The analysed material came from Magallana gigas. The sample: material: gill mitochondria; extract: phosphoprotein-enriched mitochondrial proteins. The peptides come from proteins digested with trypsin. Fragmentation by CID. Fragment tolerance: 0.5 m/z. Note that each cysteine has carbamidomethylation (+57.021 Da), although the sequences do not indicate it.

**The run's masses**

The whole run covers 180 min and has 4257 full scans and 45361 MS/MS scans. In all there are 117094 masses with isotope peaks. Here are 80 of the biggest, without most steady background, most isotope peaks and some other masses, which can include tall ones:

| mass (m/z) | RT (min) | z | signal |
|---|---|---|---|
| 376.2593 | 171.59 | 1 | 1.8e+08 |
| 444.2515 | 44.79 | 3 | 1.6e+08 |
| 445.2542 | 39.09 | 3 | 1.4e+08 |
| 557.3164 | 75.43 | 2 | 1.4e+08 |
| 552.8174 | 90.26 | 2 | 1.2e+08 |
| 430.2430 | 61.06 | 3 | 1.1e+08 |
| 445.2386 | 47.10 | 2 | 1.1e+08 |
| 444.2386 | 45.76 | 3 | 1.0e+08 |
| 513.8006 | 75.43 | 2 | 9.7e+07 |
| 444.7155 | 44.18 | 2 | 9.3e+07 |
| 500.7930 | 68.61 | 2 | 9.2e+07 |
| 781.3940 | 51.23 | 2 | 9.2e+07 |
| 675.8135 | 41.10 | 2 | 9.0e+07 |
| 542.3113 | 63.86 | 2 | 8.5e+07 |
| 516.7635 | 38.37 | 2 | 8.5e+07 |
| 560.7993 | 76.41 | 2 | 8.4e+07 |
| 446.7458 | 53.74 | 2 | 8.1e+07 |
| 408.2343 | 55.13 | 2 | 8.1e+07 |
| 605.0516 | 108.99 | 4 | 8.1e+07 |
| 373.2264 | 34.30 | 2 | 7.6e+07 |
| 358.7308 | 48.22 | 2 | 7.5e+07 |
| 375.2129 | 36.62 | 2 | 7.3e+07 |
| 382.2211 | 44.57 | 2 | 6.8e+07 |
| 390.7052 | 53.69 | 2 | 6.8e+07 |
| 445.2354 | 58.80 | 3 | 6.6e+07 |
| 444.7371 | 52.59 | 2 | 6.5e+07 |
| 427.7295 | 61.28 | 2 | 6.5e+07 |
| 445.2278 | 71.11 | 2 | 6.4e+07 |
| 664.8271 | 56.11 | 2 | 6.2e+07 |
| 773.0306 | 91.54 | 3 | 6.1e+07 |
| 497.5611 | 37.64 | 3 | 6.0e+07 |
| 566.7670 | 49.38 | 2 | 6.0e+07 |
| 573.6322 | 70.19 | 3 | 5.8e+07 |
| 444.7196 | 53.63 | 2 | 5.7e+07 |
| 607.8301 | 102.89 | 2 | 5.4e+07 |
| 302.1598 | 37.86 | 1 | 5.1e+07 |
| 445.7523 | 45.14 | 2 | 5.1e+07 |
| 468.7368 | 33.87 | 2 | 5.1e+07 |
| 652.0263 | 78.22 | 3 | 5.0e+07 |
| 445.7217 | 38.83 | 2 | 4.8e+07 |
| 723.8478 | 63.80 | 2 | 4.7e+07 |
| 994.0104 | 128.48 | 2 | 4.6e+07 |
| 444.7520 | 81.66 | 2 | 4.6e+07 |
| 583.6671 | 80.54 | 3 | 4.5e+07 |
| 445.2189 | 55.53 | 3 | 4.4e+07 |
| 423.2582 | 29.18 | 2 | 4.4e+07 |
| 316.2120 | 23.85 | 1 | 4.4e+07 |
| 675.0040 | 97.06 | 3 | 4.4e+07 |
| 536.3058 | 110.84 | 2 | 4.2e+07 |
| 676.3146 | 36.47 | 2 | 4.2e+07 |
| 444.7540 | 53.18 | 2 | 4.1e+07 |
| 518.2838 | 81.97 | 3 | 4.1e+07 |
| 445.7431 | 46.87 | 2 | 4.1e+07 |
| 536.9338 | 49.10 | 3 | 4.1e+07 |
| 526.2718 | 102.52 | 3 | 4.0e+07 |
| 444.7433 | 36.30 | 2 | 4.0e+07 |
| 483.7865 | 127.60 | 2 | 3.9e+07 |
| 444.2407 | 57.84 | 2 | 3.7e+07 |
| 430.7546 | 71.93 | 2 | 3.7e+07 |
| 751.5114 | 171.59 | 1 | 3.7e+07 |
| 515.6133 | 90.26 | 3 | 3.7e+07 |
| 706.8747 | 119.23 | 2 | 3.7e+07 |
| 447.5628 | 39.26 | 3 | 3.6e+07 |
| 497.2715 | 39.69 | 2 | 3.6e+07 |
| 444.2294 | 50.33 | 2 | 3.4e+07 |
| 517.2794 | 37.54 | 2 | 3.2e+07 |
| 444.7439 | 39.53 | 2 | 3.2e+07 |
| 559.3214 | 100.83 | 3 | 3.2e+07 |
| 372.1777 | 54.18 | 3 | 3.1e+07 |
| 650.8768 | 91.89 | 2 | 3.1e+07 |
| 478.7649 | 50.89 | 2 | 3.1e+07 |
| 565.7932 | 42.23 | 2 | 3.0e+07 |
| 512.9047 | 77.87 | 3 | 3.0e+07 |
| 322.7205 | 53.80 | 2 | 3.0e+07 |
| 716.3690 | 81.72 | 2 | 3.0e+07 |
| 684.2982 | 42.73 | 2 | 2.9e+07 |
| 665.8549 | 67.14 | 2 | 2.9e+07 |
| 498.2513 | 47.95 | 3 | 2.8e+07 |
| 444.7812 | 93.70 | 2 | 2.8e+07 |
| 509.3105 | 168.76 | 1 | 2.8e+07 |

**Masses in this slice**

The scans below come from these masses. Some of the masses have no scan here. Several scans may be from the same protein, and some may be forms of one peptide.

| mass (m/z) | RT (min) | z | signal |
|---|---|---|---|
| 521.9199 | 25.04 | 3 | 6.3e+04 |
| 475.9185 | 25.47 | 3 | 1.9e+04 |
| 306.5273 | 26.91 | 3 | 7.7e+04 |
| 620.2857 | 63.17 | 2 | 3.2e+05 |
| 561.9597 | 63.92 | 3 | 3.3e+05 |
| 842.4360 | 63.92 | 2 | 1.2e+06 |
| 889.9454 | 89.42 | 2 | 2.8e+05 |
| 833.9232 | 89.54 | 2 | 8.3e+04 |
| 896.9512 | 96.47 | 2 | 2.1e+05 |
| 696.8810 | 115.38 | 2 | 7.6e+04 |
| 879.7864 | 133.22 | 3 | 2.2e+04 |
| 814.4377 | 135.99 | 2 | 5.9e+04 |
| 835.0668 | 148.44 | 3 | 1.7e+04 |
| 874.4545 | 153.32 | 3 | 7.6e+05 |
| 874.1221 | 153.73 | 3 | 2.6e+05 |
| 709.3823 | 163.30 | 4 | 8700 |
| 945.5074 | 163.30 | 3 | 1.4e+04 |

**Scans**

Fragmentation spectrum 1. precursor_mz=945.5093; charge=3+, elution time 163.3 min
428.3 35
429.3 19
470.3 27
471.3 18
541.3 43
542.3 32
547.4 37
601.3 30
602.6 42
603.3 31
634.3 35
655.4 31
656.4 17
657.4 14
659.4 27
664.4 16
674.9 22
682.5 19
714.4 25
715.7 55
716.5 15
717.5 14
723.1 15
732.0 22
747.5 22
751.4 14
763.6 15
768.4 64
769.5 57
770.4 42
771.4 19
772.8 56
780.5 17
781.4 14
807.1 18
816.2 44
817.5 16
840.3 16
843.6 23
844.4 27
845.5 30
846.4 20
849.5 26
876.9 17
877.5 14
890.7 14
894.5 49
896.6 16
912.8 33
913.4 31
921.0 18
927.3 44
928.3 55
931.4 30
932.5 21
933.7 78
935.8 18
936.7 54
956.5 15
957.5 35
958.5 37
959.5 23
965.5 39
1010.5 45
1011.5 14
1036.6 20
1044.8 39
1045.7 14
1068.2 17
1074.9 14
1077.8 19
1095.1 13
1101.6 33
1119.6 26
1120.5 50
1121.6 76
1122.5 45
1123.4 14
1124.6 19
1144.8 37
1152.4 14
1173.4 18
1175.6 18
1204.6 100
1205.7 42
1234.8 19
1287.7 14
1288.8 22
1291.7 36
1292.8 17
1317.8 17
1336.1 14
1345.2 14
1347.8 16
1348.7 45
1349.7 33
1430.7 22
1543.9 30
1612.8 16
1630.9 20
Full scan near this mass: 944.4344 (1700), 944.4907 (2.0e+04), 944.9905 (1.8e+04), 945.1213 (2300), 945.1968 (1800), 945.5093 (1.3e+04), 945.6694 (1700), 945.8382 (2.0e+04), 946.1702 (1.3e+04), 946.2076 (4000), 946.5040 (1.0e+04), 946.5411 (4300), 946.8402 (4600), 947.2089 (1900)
Fragment assignments:
547.4	y5
634.3	y6
664.4	b7-18
682.5	b7
715.7	b14(2+)
747.5	y7
751.4	b8-18
763.6	b15-18(2+)
772.8	b15(2+)
807.1	b16-18(2+)
816.2	b16(2+)
894.5	y8
912.8	y17(2+)
935.8	b19(2+)
965.5	y9
1010.5	b11
1011.5	b11+i
1036.6	y10
1044.8	b21(2+)
1068.2	y21-18(2+)
1144.8	b23(2+)
1173.4	b24(2+)
1204.6	y12
1205.7	y12+i
1291.7	y13
1292.8	y13+i
1430.7	b14
1543.9	b15
1612.8	b16-18
1630.9	b16
Putative peptide: LGTPAEISAAVCFLLSPAAAFISGETLK
Match probability: 99%
Source protein: Peroxisomal trans-2-enoyl-CoA reductase (A0A8W8MZC4, Magallana gigas)

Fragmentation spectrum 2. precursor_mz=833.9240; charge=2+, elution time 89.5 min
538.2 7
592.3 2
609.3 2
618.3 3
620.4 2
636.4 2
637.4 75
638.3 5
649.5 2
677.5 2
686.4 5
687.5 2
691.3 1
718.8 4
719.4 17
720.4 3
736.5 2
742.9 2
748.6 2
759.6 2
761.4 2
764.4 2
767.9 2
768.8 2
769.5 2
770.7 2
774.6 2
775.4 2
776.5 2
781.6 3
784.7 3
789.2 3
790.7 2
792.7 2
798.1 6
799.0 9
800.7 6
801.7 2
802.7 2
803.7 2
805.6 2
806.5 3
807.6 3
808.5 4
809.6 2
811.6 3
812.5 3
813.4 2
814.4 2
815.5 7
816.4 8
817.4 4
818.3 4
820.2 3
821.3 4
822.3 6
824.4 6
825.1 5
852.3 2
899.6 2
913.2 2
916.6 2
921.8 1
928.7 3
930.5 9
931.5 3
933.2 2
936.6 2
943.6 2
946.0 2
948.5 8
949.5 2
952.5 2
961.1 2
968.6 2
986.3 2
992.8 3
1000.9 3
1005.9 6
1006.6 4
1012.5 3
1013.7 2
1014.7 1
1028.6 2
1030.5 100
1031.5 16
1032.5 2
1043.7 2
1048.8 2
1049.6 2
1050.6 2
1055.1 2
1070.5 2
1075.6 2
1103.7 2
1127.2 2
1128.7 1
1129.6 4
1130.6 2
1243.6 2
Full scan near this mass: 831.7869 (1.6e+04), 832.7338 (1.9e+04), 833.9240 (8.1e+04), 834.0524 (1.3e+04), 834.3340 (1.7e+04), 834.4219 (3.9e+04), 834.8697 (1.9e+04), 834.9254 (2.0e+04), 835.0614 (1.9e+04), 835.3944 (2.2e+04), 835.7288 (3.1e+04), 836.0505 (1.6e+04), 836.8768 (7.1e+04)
Fragment assignments:
538.2	b5
609.3	a6
618.3	y5
637.4	b6
638.3	b6+i
719.4	y6
720.4	y6+i
930.5	b9-18
948.5	b9
949.5	b9+i
1012.5	y9-18
1013.7	y9-18+i
1030.5	y9
1031.5	y9+i
1129.6	y10
1130.6	y10+i
Putative peptide: (pyro)-QAIQNVPTITEQDAR
Match probability: 99%
Source protein: Protein SSUH2-like protein (A0A8W8LMS5, Magallana gigas)

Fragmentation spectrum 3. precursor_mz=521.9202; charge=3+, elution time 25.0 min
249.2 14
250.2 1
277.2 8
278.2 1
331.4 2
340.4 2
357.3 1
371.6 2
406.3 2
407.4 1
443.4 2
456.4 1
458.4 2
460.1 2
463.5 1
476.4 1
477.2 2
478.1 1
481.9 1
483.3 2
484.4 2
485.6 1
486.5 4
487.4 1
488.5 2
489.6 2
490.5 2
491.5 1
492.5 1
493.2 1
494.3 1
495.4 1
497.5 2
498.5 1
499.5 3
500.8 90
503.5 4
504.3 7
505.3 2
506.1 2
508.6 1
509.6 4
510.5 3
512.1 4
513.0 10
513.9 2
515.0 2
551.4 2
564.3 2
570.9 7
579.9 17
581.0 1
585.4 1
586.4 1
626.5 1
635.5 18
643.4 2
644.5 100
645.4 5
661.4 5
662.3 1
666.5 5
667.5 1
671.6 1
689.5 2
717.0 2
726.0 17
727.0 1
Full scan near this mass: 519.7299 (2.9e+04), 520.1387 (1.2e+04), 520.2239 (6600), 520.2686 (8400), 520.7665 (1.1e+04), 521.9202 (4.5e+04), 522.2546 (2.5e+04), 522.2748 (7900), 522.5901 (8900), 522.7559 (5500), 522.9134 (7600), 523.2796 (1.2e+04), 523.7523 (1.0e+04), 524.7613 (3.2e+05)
Fragment assignments:
249.2	a2
277.2	b2
406.3	b3
500.8	y9(2+) or b9(2+)
551.4	y10(2+)
579.9	y11(2+)
635.5	y12-18(2+)
644.5	y12(2+)
726.0	y13(2+)
Putative peptide: LYEGTPNKPAACDK
Match probability: 99%
Source protein: Transgelin (A0A8W8LEQ3, Magallana gigas)

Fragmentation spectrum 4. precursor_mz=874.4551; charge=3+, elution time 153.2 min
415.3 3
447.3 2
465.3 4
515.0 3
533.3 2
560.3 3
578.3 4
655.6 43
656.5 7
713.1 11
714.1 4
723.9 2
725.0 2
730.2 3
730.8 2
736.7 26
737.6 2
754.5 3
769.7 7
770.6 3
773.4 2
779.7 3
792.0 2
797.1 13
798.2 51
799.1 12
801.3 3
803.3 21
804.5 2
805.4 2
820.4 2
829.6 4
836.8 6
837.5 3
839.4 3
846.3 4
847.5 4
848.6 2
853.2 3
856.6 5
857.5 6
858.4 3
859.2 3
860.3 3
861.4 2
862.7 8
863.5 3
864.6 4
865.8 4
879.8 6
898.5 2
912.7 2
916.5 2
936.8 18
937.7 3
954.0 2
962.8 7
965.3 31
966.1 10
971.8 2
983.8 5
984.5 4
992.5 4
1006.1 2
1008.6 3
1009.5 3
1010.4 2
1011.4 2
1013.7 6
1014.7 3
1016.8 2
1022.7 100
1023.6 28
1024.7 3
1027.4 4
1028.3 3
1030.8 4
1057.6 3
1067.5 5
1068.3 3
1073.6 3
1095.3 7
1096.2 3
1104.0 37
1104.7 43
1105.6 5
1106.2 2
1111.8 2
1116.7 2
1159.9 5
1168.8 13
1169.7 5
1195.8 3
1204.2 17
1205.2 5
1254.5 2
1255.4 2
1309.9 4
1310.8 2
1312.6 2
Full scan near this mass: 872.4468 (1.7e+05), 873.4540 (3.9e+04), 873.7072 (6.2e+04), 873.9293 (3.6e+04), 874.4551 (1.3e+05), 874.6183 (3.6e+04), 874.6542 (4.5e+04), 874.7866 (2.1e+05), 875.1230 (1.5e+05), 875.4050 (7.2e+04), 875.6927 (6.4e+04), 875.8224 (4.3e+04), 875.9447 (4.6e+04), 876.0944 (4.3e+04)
Fragment assignments:
415.3	b4
578.3	b5
655.6	y12(2+)
713.1	y13(2+)
736.7	y20(3+)
797.1	b15(2+) or y22-18(3+)
798.2	y15(2+)
803.3	y22(3+)
936.8	y17(2+)
965.3	y18(2+)
1022.7	y19(2+)
1027.4	b9
1028.3	b9+i
1104.0	y20(2+)
1168.8	y21(2+)
1204.2	y22(2+)
1309.9	y12
1310.8	y12+i
1312.6	b12
Putative peptide: ITAEYN(deam)GNYGLDPALVLRPLMSGR
Match probability: 65%
Not ruled out: ITAEYNGN(deam)YGLDPALVLRPLMSGR (25%)
The site of the modification is ambiguous.
Source protein: Uncharacterized protein (A0A8W8N5J1, Magallana gigas)

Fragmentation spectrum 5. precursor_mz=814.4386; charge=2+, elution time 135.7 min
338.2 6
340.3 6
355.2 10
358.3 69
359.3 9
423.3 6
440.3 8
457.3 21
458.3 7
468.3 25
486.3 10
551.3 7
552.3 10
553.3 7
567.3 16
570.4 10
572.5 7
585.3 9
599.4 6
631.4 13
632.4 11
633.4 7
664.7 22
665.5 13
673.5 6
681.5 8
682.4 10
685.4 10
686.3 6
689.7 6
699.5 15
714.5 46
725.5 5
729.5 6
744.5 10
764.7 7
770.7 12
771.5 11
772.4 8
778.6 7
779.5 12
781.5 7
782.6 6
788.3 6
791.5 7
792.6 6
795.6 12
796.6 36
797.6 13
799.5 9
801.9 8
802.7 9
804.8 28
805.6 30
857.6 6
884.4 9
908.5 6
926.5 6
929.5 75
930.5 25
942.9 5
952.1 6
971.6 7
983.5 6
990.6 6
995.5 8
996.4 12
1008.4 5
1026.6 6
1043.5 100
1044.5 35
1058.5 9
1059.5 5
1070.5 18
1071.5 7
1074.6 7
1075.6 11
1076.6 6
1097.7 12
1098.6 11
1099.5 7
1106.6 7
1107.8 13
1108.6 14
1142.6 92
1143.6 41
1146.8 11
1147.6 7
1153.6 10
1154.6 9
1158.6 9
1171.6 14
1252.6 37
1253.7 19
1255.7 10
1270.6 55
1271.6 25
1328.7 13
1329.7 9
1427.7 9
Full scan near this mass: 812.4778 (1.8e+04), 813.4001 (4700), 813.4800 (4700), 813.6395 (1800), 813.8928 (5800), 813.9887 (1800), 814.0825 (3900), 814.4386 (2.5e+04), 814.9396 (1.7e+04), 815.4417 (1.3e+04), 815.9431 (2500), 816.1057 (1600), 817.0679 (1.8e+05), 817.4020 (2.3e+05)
Fragment assignments:
340.3	y3-18
355.2	b4-18
358.3	y3
359.3	y3+i
440.3	y4-17
457.3	y4
468.3	b5-18
486.3	b5
552.3	y5-18
567.3	b6-18
570.4	y5
585.3	b6
681.5	b7-18
682.4	b7-17
685.4	y6
699.5	b7
714.5	y13(2+)
779.5	b8-17
796.6	b8
797.6	b8+i
805.6	p-18(2+)
926.5	b9-17
929.5	y8
930.5	y8+i
1026.6	y9-17
1043.5	y9
1044.5	y9+i
1058.5	b10
1059.5	b10+i
1142.6	y10
1143.6	y10+i
1153.6	b11-18
1171.6	b11
1252.6	b12-18
1255.7	y11
1270.6	b12
1271.6	b12+i
1427.7	y13
Putative peptide: SLN(deam)GIVNPFDLVPNK
Match probability: 95%
Source protein: Epidermal growth factor receptor substrate 15 (A0A8W8IM11, Magallana gigas)

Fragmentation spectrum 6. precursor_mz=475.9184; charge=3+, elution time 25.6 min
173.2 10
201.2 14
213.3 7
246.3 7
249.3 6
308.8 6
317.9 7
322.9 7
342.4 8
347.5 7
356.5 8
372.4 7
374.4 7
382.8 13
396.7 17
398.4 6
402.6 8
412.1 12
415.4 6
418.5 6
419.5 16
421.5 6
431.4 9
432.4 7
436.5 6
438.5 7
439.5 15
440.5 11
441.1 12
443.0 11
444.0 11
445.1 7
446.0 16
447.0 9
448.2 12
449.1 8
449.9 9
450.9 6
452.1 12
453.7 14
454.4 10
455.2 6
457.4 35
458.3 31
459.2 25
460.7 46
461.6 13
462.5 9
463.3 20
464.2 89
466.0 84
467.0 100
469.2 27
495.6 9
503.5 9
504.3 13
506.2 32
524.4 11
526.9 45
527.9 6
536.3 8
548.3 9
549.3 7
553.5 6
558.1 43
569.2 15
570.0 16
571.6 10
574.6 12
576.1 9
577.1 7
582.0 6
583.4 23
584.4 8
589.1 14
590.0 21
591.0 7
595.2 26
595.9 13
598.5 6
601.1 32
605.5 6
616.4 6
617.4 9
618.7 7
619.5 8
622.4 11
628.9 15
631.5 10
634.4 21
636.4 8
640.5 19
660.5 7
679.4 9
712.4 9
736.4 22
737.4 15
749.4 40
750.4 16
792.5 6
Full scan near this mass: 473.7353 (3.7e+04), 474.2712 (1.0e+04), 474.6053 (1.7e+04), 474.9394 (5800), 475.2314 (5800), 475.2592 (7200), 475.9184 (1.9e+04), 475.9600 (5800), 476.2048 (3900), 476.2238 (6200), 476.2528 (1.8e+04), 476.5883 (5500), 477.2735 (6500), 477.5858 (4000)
Fragment assignments:
374.4	y7(2+)
396.7	b8(2+)
419.5	y4
460.7	b9(2+)
504.3	b10(2+)
506.2	y5
583.4	b12(2+)
616.4	y6-18
622.4	b6
634.4	y6
640.5	b13(2+) or y13-18(2+)
679.4	b7
792.5	b8
Putative peptide: QSHGVIGLQSGTNK
Match probability: 95%
Source protein: Transgelin (A0A8W8LEQ3, Magallana gigas)

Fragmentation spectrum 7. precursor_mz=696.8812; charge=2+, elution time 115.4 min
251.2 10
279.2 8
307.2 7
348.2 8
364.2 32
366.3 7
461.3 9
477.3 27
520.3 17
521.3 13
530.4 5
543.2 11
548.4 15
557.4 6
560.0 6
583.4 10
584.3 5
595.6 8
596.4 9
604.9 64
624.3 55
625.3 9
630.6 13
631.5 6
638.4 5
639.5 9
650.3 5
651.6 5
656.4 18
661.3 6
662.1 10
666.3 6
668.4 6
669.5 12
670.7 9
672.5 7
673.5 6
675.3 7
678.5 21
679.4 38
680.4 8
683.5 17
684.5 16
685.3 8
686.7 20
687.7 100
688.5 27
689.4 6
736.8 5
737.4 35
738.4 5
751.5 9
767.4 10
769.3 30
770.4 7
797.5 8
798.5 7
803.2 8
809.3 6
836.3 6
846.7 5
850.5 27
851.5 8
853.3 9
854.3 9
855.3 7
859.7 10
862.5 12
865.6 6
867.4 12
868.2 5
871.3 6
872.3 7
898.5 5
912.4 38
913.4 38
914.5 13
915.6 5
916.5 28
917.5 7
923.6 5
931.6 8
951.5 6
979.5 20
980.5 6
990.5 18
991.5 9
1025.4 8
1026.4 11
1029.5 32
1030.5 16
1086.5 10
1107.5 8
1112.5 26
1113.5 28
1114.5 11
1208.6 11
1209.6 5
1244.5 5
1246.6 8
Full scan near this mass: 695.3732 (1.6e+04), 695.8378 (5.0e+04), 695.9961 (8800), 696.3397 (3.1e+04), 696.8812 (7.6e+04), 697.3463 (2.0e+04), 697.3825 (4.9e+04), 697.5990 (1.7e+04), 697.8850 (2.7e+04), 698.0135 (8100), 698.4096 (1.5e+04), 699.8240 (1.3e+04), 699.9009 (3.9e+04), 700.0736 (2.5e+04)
Fragment assignments:
307.2	y2
364.2	y3
477.3	y4
543.2	b5
604.9	y10(2+)
624.3	y5
625.3	y5+i
638.4	b6-18
656.4	b6
661.3	y11(2+)
687.7	p-18(2+)
737.4	y6
738.4	y6+i
751.5	b7-18
769.3	b7
770.4	b7+i
850.5	y7
851.5	y7+i
898.5	b8-18
916.5	b8
917.5	b8+i
979.5	y8
980.5	y8+i
1029.5	b9
1030.5	b9+i
1086.5	b10
1107.5	y9
1208.6	y10
1209.6	y10+i
1246.6	b11
Putative peptide: AITQELLFLGCK
Match probability: 99%
Source protein: Peroxisomal trans-2-enoyl-CoA reductase (A0A8W8MZC4, Magallana gigas)

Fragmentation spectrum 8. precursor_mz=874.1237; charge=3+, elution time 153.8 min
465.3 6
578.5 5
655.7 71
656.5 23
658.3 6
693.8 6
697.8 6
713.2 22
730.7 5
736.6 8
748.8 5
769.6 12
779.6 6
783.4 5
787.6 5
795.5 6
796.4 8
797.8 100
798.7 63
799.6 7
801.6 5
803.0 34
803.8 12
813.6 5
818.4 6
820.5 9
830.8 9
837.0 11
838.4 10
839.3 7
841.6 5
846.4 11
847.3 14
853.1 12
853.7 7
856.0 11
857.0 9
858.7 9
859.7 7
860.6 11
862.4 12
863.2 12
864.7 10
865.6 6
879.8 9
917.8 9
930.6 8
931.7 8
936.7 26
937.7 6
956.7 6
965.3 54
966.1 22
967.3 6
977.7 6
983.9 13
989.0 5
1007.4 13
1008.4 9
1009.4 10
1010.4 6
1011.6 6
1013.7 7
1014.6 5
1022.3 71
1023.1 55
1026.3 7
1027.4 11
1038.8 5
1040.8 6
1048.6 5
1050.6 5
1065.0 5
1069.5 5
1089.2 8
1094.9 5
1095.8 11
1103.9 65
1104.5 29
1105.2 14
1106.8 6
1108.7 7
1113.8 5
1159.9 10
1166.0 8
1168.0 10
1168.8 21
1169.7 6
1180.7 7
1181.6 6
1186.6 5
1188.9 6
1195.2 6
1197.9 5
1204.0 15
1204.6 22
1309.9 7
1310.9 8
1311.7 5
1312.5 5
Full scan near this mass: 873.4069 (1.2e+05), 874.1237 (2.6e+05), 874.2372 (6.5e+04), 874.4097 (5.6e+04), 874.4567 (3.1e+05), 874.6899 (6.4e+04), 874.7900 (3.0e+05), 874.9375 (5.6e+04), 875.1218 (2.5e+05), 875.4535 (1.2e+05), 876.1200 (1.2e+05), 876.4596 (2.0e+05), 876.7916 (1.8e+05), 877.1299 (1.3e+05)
Fragment assignments:
655.7	y12(2+)
713.2	y13(2+)
769.6	y14(2+)
797.8	y15(2+)
803.0	y22(3+)
846.4	b16(2+) or b8-17
879.8	y16(2+)
936.7	y17(2+)
965.3	y18(2+)
1009.4	b9-17
1010.4	b9-17+i
1022.3	y19(2+)
1103.9	y20(2+)
1168.0	y21(2+)
1204.0	y22(2+)
1309.9	y12
Putative peptide: ITAEYNGNYGLDPALVLRPLMSGR
Match probability: 99%
Source protein: Uncharacterized protein (A0A8W8N5J1, Magallana gigas)

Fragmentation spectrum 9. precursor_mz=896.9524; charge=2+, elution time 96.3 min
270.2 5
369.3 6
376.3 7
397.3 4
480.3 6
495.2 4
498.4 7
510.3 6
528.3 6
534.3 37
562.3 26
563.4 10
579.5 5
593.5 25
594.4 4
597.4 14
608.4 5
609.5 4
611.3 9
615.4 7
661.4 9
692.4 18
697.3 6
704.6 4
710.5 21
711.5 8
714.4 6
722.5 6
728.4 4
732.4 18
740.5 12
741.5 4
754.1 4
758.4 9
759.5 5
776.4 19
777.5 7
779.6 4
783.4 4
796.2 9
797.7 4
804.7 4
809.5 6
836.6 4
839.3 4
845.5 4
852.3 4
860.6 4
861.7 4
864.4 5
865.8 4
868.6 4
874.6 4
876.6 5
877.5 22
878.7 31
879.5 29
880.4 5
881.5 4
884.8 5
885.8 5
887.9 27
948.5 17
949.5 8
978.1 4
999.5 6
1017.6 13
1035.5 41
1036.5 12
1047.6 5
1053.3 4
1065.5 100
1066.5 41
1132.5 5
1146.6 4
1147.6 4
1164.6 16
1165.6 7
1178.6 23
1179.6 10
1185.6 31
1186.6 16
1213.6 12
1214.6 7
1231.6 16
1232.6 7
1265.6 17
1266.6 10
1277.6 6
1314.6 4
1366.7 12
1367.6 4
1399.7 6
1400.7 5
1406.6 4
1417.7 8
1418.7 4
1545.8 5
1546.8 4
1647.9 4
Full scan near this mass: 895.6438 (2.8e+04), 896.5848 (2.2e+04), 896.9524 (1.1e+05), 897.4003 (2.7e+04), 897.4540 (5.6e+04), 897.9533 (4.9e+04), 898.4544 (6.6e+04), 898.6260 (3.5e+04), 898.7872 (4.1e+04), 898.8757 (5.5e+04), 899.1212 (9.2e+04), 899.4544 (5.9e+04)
Fragment assignments:
376.3	y3
510.3	b5-18
528.3	b5
562.3	y4
563.4	y4+i
611.3	b6-18
661.4	y5
740.5	b7-18 or y13(2+)
758.4	b7
759.5	b7+i
776.4	y6
777.5	y6+i
845.5	b8
877.5	y7
887.9	p-18(2+)
948.5	y8
949.5	y8+i
999.5	b10-18
1017.6	b10
1035.5	y9
1036.5	y9+i
1132.5	b11
1146.6	y10-18
1164.6	y10
1165.6	y10+i
1213.6	b12-18
1214.6	b12-18+i
1231.6	b12
1232.6	b12+i
1265.6	y11
1266.6	y11+i
1366.7	y12
1367.6	y12+i
1399.7	b13-18
1400.7	b13-18+i
1417.7	b13
1418.7	b13+i
1545.8	b14
1546.8	b14+i
Putative peptide: VAE(me)LTTESATDVWQTK
Match probability: 75%
Source protein: Uncharacterized protein (A0A8W8N5J1, Magallana gigas), if the peptide is right

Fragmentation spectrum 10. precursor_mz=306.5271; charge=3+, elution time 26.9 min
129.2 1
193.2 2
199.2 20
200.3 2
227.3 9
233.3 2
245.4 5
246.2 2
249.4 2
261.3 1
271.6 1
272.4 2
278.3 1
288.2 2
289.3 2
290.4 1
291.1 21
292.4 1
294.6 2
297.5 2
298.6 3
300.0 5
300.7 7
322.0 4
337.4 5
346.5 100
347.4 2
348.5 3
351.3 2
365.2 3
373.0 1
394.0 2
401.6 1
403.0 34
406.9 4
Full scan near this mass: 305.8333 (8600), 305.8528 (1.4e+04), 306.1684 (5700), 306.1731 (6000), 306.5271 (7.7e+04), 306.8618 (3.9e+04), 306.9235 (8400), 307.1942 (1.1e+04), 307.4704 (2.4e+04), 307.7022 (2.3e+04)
Fragment assignments:
199.2	a2
227.3	b2
245.4	y4(2+)
346.5	y6(2+)
403.0	y7(2+)
Putative peptide: LISDTIKK
Match probability: 35%
Source protein: Peroxisomal trans-2-enoyl-CoA reductase (A0A8W8MZC4, Magallana gigas), if the peptide is right

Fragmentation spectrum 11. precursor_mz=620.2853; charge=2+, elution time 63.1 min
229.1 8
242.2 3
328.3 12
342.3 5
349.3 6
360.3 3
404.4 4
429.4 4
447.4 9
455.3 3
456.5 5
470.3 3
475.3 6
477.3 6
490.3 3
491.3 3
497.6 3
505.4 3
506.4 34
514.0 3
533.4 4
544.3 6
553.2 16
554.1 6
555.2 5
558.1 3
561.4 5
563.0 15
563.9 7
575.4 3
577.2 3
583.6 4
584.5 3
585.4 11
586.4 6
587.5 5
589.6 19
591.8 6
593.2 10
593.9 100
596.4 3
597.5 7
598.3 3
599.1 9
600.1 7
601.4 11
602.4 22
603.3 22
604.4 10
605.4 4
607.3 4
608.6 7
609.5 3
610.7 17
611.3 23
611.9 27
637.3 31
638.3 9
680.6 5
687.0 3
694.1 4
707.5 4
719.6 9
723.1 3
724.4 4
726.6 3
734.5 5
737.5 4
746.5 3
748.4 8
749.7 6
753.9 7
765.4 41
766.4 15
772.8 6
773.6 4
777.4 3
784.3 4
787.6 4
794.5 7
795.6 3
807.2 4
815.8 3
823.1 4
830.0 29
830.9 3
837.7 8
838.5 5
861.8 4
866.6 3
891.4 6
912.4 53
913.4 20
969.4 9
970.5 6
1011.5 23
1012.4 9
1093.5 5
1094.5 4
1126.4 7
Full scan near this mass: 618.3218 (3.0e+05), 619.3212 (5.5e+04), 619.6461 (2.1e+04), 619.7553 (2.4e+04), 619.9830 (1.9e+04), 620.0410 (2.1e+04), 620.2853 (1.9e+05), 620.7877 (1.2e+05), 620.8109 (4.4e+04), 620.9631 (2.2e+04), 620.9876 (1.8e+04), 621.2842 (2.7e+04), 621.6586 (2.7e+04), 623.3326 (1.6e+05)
Fragment assignments:
229.1	b2
328.3	b3
349.3	y3
447.4	a4
475.3	b4
477.3	y4
506.4	y8(2+)
585.4	b5-18
611.3	p-18(2+)
637.3	y5
638.3	y5+i
748.4	y6-17
765.4	y6
766.4	y6+i
891.4	b7
912.4	y7
913.4	y7+i
1011.5	y8
1012.4	y8+i
1093.5	b9
1094.5	b9+i
1126.4	y9
Putative peptide: IDVFQCQSDK
Match probability: 99%
Source protein: Uncharacterized protein (A0A8W8MQT2, Magallana gigas)

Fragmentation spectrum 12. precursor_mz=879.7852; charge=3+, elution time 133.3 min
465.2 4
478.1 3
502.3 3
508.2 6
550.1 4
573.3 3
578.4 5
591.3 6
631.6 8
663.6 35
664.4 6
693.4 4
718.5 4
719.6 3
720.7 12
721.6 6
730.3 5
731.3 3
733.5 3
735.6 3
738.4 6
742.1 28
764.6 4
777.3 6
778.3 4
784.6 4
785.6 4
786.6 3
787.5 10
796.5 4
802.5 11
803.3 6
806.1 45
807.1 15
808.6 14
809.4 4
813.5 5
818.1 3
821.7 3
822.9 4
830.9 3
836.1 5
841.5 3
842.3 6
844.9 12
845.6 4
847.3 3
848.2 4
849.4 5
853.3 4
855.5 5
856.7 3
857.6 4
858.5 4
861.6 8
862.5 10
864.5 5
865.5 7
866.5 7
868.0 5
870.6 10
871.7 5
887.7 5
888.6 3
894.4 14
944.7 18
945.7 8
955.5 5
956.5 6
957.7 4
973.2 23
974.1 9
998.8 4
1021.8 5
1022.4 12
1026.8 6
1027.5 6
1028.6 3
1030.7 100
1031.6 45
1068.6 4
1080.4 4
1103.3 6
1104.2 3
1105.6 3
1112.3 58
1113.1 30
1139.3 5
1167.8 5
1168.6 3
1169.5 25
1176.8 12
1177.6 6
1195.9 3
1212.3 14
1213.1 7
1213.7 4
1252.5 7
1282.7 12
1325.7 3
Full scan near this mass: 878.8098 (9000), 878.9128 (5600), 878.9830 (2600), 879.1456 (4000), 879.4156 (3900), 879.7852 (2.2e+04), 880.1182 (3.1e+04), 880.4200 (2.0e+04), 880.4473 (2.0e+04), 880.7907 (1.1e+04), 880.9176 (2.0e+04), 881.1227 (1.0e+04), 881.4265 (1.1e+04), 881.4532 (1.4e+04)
Relative to scan 8, the neutral mass is about 16.98 Da heavier. Shifted by that mass, divided by the ion's charge: scan 8's y15(2+) to 806.1, y19(2+) to 1030.7, y20(2+) to 1112.3, y21(2+) to 1176.8, y22(2+) to 1212.3.
Fragment assignments:
578.4	b5
663.6	y12(2+)
693.4	b6
720.7	y13(2+)
742.1	y20(3+)
806.1	y15(2+)
808.6	y22(3+)
864.5	b8
894.4	b17-18(2+)
944.7	y17(2+)
973.2	y18(2+)
1030.7	y19(2+)
1112.3	y20(2+)
1169.5	a11
1176.8	y21(2+)
1212.3	y22(2+)
1325.7	y12
Putative peptide: ITAEYN(deam)GNYGLDPALVLRPLM(ox)SGR
Match probability: 90%
Source protein: Uncharacterized protein (A0A8W8N5J1, Magallana gigas)

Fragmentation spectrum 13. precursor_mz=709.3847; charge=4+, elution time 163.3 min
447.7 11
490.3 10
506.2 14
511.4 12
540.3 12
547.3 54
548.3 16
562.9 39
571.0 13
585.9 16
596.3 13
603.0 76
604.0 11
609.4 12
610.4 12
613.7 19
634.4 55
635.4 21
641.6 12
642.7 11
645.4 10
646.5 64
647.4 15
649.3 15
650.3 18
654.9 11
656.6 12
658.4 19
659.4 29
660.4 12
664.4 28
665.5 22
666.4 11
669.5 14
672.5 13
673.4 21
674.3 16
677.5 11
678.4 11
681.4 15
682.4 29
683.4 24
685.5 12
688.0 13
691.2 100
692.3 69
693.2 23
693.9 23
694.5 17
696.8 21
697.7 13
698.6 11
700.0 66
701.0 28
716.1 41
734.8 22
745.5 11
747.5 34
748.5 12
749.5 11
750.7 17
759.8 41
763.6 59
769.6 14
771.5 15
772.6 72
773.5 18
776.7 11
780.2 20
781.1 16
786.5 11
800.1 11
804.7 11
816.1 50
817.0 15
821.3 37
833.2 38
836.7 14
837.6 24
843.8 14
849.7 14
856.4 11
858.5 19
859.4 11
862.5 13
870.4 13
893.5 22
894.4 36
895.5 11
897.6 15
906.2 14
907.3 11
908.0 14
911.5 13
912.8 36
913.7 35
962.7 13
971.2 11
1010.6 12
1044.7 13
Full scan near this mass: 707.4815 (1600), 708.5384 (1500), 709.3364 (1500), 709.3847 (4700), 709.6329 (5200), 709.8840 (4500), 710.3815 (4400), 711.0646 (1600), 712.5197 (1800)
The same neutral mass as scan 1, in a different charge state and at about the same time. Shared peaks include that scan's b15(2+), b16(2+), b21(2+), y5, y6, y7, y8 and y17(2+).
Fragment assignments:
490.3	y4
547.3	y5
548.3	y5+i
603.0	y12(2+)
634.4	y6
635.4	y6+i
646.5	y13(2+)
682.4	b7
716.1	b14(2+)
747.5	y7
748.5	y7+i
759.8	y15(2+)
763.6	b15-18(2+)
772.6	b15(2+)
816.1	b16(2+)
833.2	y16(2+)
893.5	b10-18
894.4	y8
895.5	y8+i
911.5	b10
912.8	y17(2+)
962.7	y18(2+)
971.2	b20(2+)
1010.6	b11
1044.7	b21(2+)
Putative peptide: LGTPAEISAAVCFLLSPAAAFISGETLK
Match probability: 90%
Source protein: Peroxisomal trans-2-enoyl-CoA reductase (A0A8W8MZC4, Magallana gigas)

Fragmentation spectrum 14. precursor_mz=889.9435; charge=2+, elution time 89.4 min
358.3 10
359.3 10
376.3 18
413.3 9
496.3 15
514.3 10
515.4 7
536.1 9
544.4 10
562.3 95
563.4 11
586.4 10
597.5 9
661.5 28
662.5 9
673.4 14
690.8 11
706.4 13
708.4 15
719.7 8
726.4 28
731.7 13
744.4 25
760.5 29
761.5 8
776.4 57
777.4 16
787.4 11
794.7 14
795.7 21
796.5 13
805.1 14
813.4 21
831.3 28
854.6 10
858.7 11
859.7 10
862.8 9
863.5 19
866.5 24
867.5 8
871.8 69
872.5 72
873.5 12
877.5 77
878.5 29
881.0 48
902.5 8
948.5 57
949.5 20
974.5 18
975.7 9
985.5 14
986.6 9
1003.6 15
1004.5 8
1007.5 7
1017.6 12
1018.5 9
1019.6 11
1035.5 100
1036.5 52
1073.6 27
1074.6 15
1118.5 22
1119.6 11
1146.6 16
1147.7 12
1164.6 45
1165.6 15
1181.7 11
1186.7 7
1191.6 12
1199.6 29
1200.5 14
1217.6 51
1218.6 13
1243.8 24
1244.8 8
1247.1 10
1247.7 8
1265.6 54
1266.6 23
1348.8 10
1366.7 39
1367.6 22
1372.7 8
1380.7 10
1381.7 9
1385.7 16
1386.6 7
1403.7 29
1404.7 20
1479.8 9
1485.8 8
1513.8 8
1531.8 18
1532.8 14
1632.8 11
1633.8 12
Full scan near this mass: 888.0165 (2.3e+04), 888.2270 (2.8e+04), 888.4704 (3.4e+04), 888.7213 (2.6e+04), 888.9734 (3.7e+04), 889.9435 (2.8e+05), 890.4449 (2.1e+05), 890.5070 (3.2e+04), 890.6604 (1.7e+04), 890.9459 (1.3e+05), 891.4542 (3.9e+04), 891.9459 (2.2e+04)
Fragment assignments:
376.3	y3
413.3	b4
496.3	b5-18
514.3	b5
544.4	y4-18
562.3	y4
563.4	y4+i
661.5	y5
662.5	y5+i
726.4	b7-18
744.4	b7
776.4	y6
777.4	y6+i
805.1	y14(2+)
813.4	b8-18
877.5	y7
878.5	y7+i
881.0	p-18(2+)
902.5	b9
948.5	y8
949.5	y8+i
985.5	b10-18
986.6	b10-18+i
1003.6	b10
1004.5	b10+i
1035.5	y9
1036.5	y9+i
1118.5	b11
1119.6	b11+i
1164.6	y10
1165.6	y10+i
1199.6	b12-18
1200.5	b12-18+i
1217.6	b12
1218.6	b12+i
1247.7	y11-18
1265.6	y11
1266.6	y11+i
1366.7	y12
1367.6	y12+i
1385.7	b13-18
1403.7	b13
1404.7	b13+i
1479.8	y13
1513.8	b14-18
1531.8	b14
1532.8	b14+i
1632.8	b15
1633.8	b15+i
Putative peptide: VAELTTESATDVWQTK
Match probability: 99%
Source protein: Uncharacterized protein (A0A8W8N5J1, Magallana gigas)

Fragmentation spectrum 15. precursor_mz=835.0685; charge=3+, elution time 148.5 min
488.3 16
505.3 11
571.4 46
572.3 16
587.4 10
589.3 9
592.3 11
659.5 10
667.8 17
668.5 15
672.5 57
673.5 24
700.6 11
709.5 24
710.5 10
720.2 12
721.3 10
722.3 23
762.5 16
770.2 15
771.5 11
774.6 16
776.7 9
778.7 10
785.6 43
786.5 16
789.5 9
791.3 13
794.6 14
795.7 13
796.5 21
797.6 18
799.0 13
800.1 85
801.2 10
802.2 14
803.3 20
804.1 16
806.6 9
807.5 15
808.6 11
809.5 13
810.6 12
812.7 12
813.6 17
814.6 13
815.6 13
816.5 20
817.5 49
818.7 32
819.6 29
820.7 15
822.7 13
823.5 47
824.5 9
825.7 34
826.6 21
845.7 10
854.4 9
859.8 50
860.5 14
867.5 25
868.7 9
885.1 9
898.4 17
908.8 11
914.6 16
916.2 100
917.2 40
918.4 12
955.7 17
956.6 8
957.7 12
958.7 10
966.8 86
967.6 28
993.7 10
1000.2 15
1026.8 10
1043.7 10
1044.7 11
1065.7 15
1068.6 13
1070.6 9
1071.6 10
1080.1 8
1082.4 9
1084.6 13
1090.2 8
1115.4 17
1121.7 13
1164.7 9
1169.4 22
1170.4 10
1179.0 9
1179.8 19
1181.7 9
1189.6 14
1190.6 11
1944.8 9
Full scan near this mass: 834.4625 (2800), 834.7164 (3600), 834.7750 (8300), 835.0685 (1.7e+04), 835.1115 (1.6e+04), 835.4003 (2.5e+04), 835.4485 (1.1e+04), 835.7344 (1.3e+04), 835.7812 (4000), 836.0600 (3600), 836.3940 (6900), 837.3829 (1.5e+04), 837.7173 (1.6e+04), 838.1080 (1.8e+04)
Fragment assignments:
488.3	y4-17
505.3	y4
571.4	b5-18
572.3	b5-18+i
589.3	b5
667.8	y12(2+)
709.5	y6
710.5	y6+i
762.5	b13(2+) or a7
796.5	y7
800.1	y14(2+)
854.4	b15(2+)
867.5	y8
868.7	y8+i
1000.2	b18(2+)
1068.6	b9
1169.4	b10
1170.4	b10+i
1179.0	b21(2+) or y21(2+)
Putative peptide: FQVDVNSDYTPEQLASGFMVQK
Match probability: 90%
Source protein: Failed axon connections-like protein (CGI_10013242, K1PUB7, Magallana gigas)

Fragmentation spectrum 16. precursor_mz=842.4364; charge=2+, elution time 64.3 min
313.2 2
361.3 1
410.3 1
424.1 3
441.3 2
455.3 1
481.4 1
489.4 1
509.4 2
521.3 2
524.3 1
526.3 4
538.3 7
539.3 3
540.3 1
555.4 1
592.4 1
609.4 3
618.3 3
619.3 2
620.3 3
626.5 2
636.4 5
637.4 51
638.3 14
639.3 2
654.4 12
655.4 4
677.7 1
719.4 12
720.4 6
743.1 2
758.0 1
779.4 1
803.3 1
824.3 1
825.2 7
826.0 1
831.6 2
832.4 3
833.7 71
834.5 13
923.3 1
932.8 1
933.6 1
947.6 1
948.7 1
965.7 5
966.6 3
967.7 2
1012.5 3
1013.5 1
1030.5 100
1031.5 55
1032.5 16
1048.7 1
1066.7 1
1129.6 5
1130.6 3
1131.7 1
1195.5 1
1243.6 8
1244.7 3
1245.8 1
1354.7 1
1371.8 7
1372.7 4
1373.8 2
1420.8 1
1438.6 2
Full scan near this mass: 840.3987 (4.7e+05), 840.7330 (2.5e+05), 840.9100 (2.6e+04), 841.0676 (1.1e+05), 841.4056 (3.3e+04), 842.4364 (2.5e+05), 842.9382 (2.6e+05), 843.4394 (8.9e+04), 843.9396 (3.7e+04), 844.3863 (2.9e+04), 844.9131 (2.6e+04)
Against scan 2, this peptide measures about 17.02 Da heavier. The peaks in common include that scan's y5, y6, y9 and y10. Moved by the same mass: that scan's b6 to 654.4, b9 to 965.7.
Fragment assignments:
424.1	b4-17
441.3	b4
538.3	b5-17
539.3	b5-17+i
618.3	y5
636.4	b6-18
637.4	b6-17
638.3	b6-17+i
654.4	b6
655.4	b6+i
719.4	y6
720.4	y6+i
743.1	y13(2+)
832.4	y7
833.7	p-18(2+)
965.7	b9
966.6	b9+i
1012.5	y9-18
1030.5	y9
1031.5	y9+i
1129.6	y10
1130.6	y10+i
1243.6	y11
1244.7	y11+i
1371.8	y12
1372.7	y12+i
Putative peptide: QAIQNVPTITEQDAR
Match probability: 99%
Source protein: Protein SSUH2-like protein (A0A8W8LMS5, Magallana gigas)

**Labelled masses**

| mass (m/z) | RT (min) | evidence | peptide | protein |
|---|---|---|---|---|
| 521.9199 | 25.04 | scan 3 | LYEGTPNKPAACDK | Transgelin (A0A8W8LEQ3) |
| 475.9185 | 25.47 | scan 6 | QSHGVIGLQSGTNK | Transgelin (A0A8W8LEQ3) |
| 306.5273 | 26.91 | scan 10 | LISDTIKK (only a guess) | Peroxisomal trans-2-enoyl-CoA reductase (A0A8W8MZC4), if the peptide is right |
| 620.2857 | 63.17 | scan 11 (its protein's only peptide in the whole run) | IDVFQCQSDK | Uncharacterized protein (A0A8W8MQT2) (rests on one peptide) |
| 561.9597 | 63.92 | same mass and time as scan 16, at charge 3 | QAIQNVPTITEQDAR | Protein SSUH2-like protein (A0A8W8LMS5) |
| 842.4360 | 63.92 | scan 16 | QAIQNVPTITEQDAR | Protein SSUH2-like protein (A0A8W8LMS5) |
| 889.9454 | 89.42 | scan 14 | VAELTTESATDVWQTK | Uncharacterized protein (A0A8W8N5J1) |
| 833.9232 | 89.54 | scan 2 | (pyro)-QAIQNVPTITEQDAR | Protein SSUH2-like protein (A0A8W8LMS5) |
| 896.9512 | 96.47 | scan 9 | VAE(me)LTTESATDVWQTK (uncertain) | Uncharacterized protein (A0A8W8N5J1), if the peptide is right |
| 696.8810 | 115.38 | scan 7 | AITQELLFLGCK | Peroxisomal trans-2-enoyl-CoA reductase (A0A8W8MZC4) |
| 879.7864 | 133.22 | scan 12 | ITAEYN(deam)GNYGLDPALVLRPLM(ox)SGR | Uncharacterized protein (A0A8W8N5J1) |
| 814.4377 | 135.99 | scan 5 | SLN(deam)GIVNPFDLVPNK | Epidermal growth factor receptor substrate 15 (A0A8W8IM11) |
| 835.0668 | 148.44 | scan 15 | FQVDVNSDYTPEQLASGFMVQK | Failed axon connections-like protein (K1PUB7) |
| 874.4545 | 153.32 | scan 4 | ITAEYN(deam)GNYGLDPALVLRPLMSGR (site uncertain) | Uncharacterized protein (A0A8W8N5J1) |
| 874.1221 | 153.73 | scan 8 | ITAEYNGNYGLDPALVLRPLMSGR | Uncharacterized protein (A0A8W8N5J1) |
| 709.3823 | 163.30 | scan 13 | LGTPAEISAAVCFLLSPAAAFISGETLK | Peroxisomal trans-2-enoyl-CoA reductase (A0A8W8MZC4) |
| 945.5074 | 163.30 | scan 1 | LGTPAEISAAVCFLLSPAAAFISGETLK | Peroxisomal trans-2-enoyl-CoA reductase (A0A8W8MZC4) |

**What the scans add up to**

- Scans 1, 7 and 13: 2 peptides of Peroxisomal trans-2-enoyl-CoA reductase (A0A8W8MZC4, Magallana gigas). These scans cover residues 34-45 and 232-259 of its 298 residues. Scan 10 may belong here too.
- Scans 3 and 6: 2 peptides of Transgelin (A0A8W8LEQ3, Magallana gigas). These scans cover residues 83-96 and 186-199 of its 408 residues.
- Scans 4, 8, 12 and 14: 2 peptides of Uncharacterized protein (A0A8W8N5J1, Magallana gigas). These scans cover residues 273-296 and 351-366 of its 603 residues. Scan 9 may belong here too.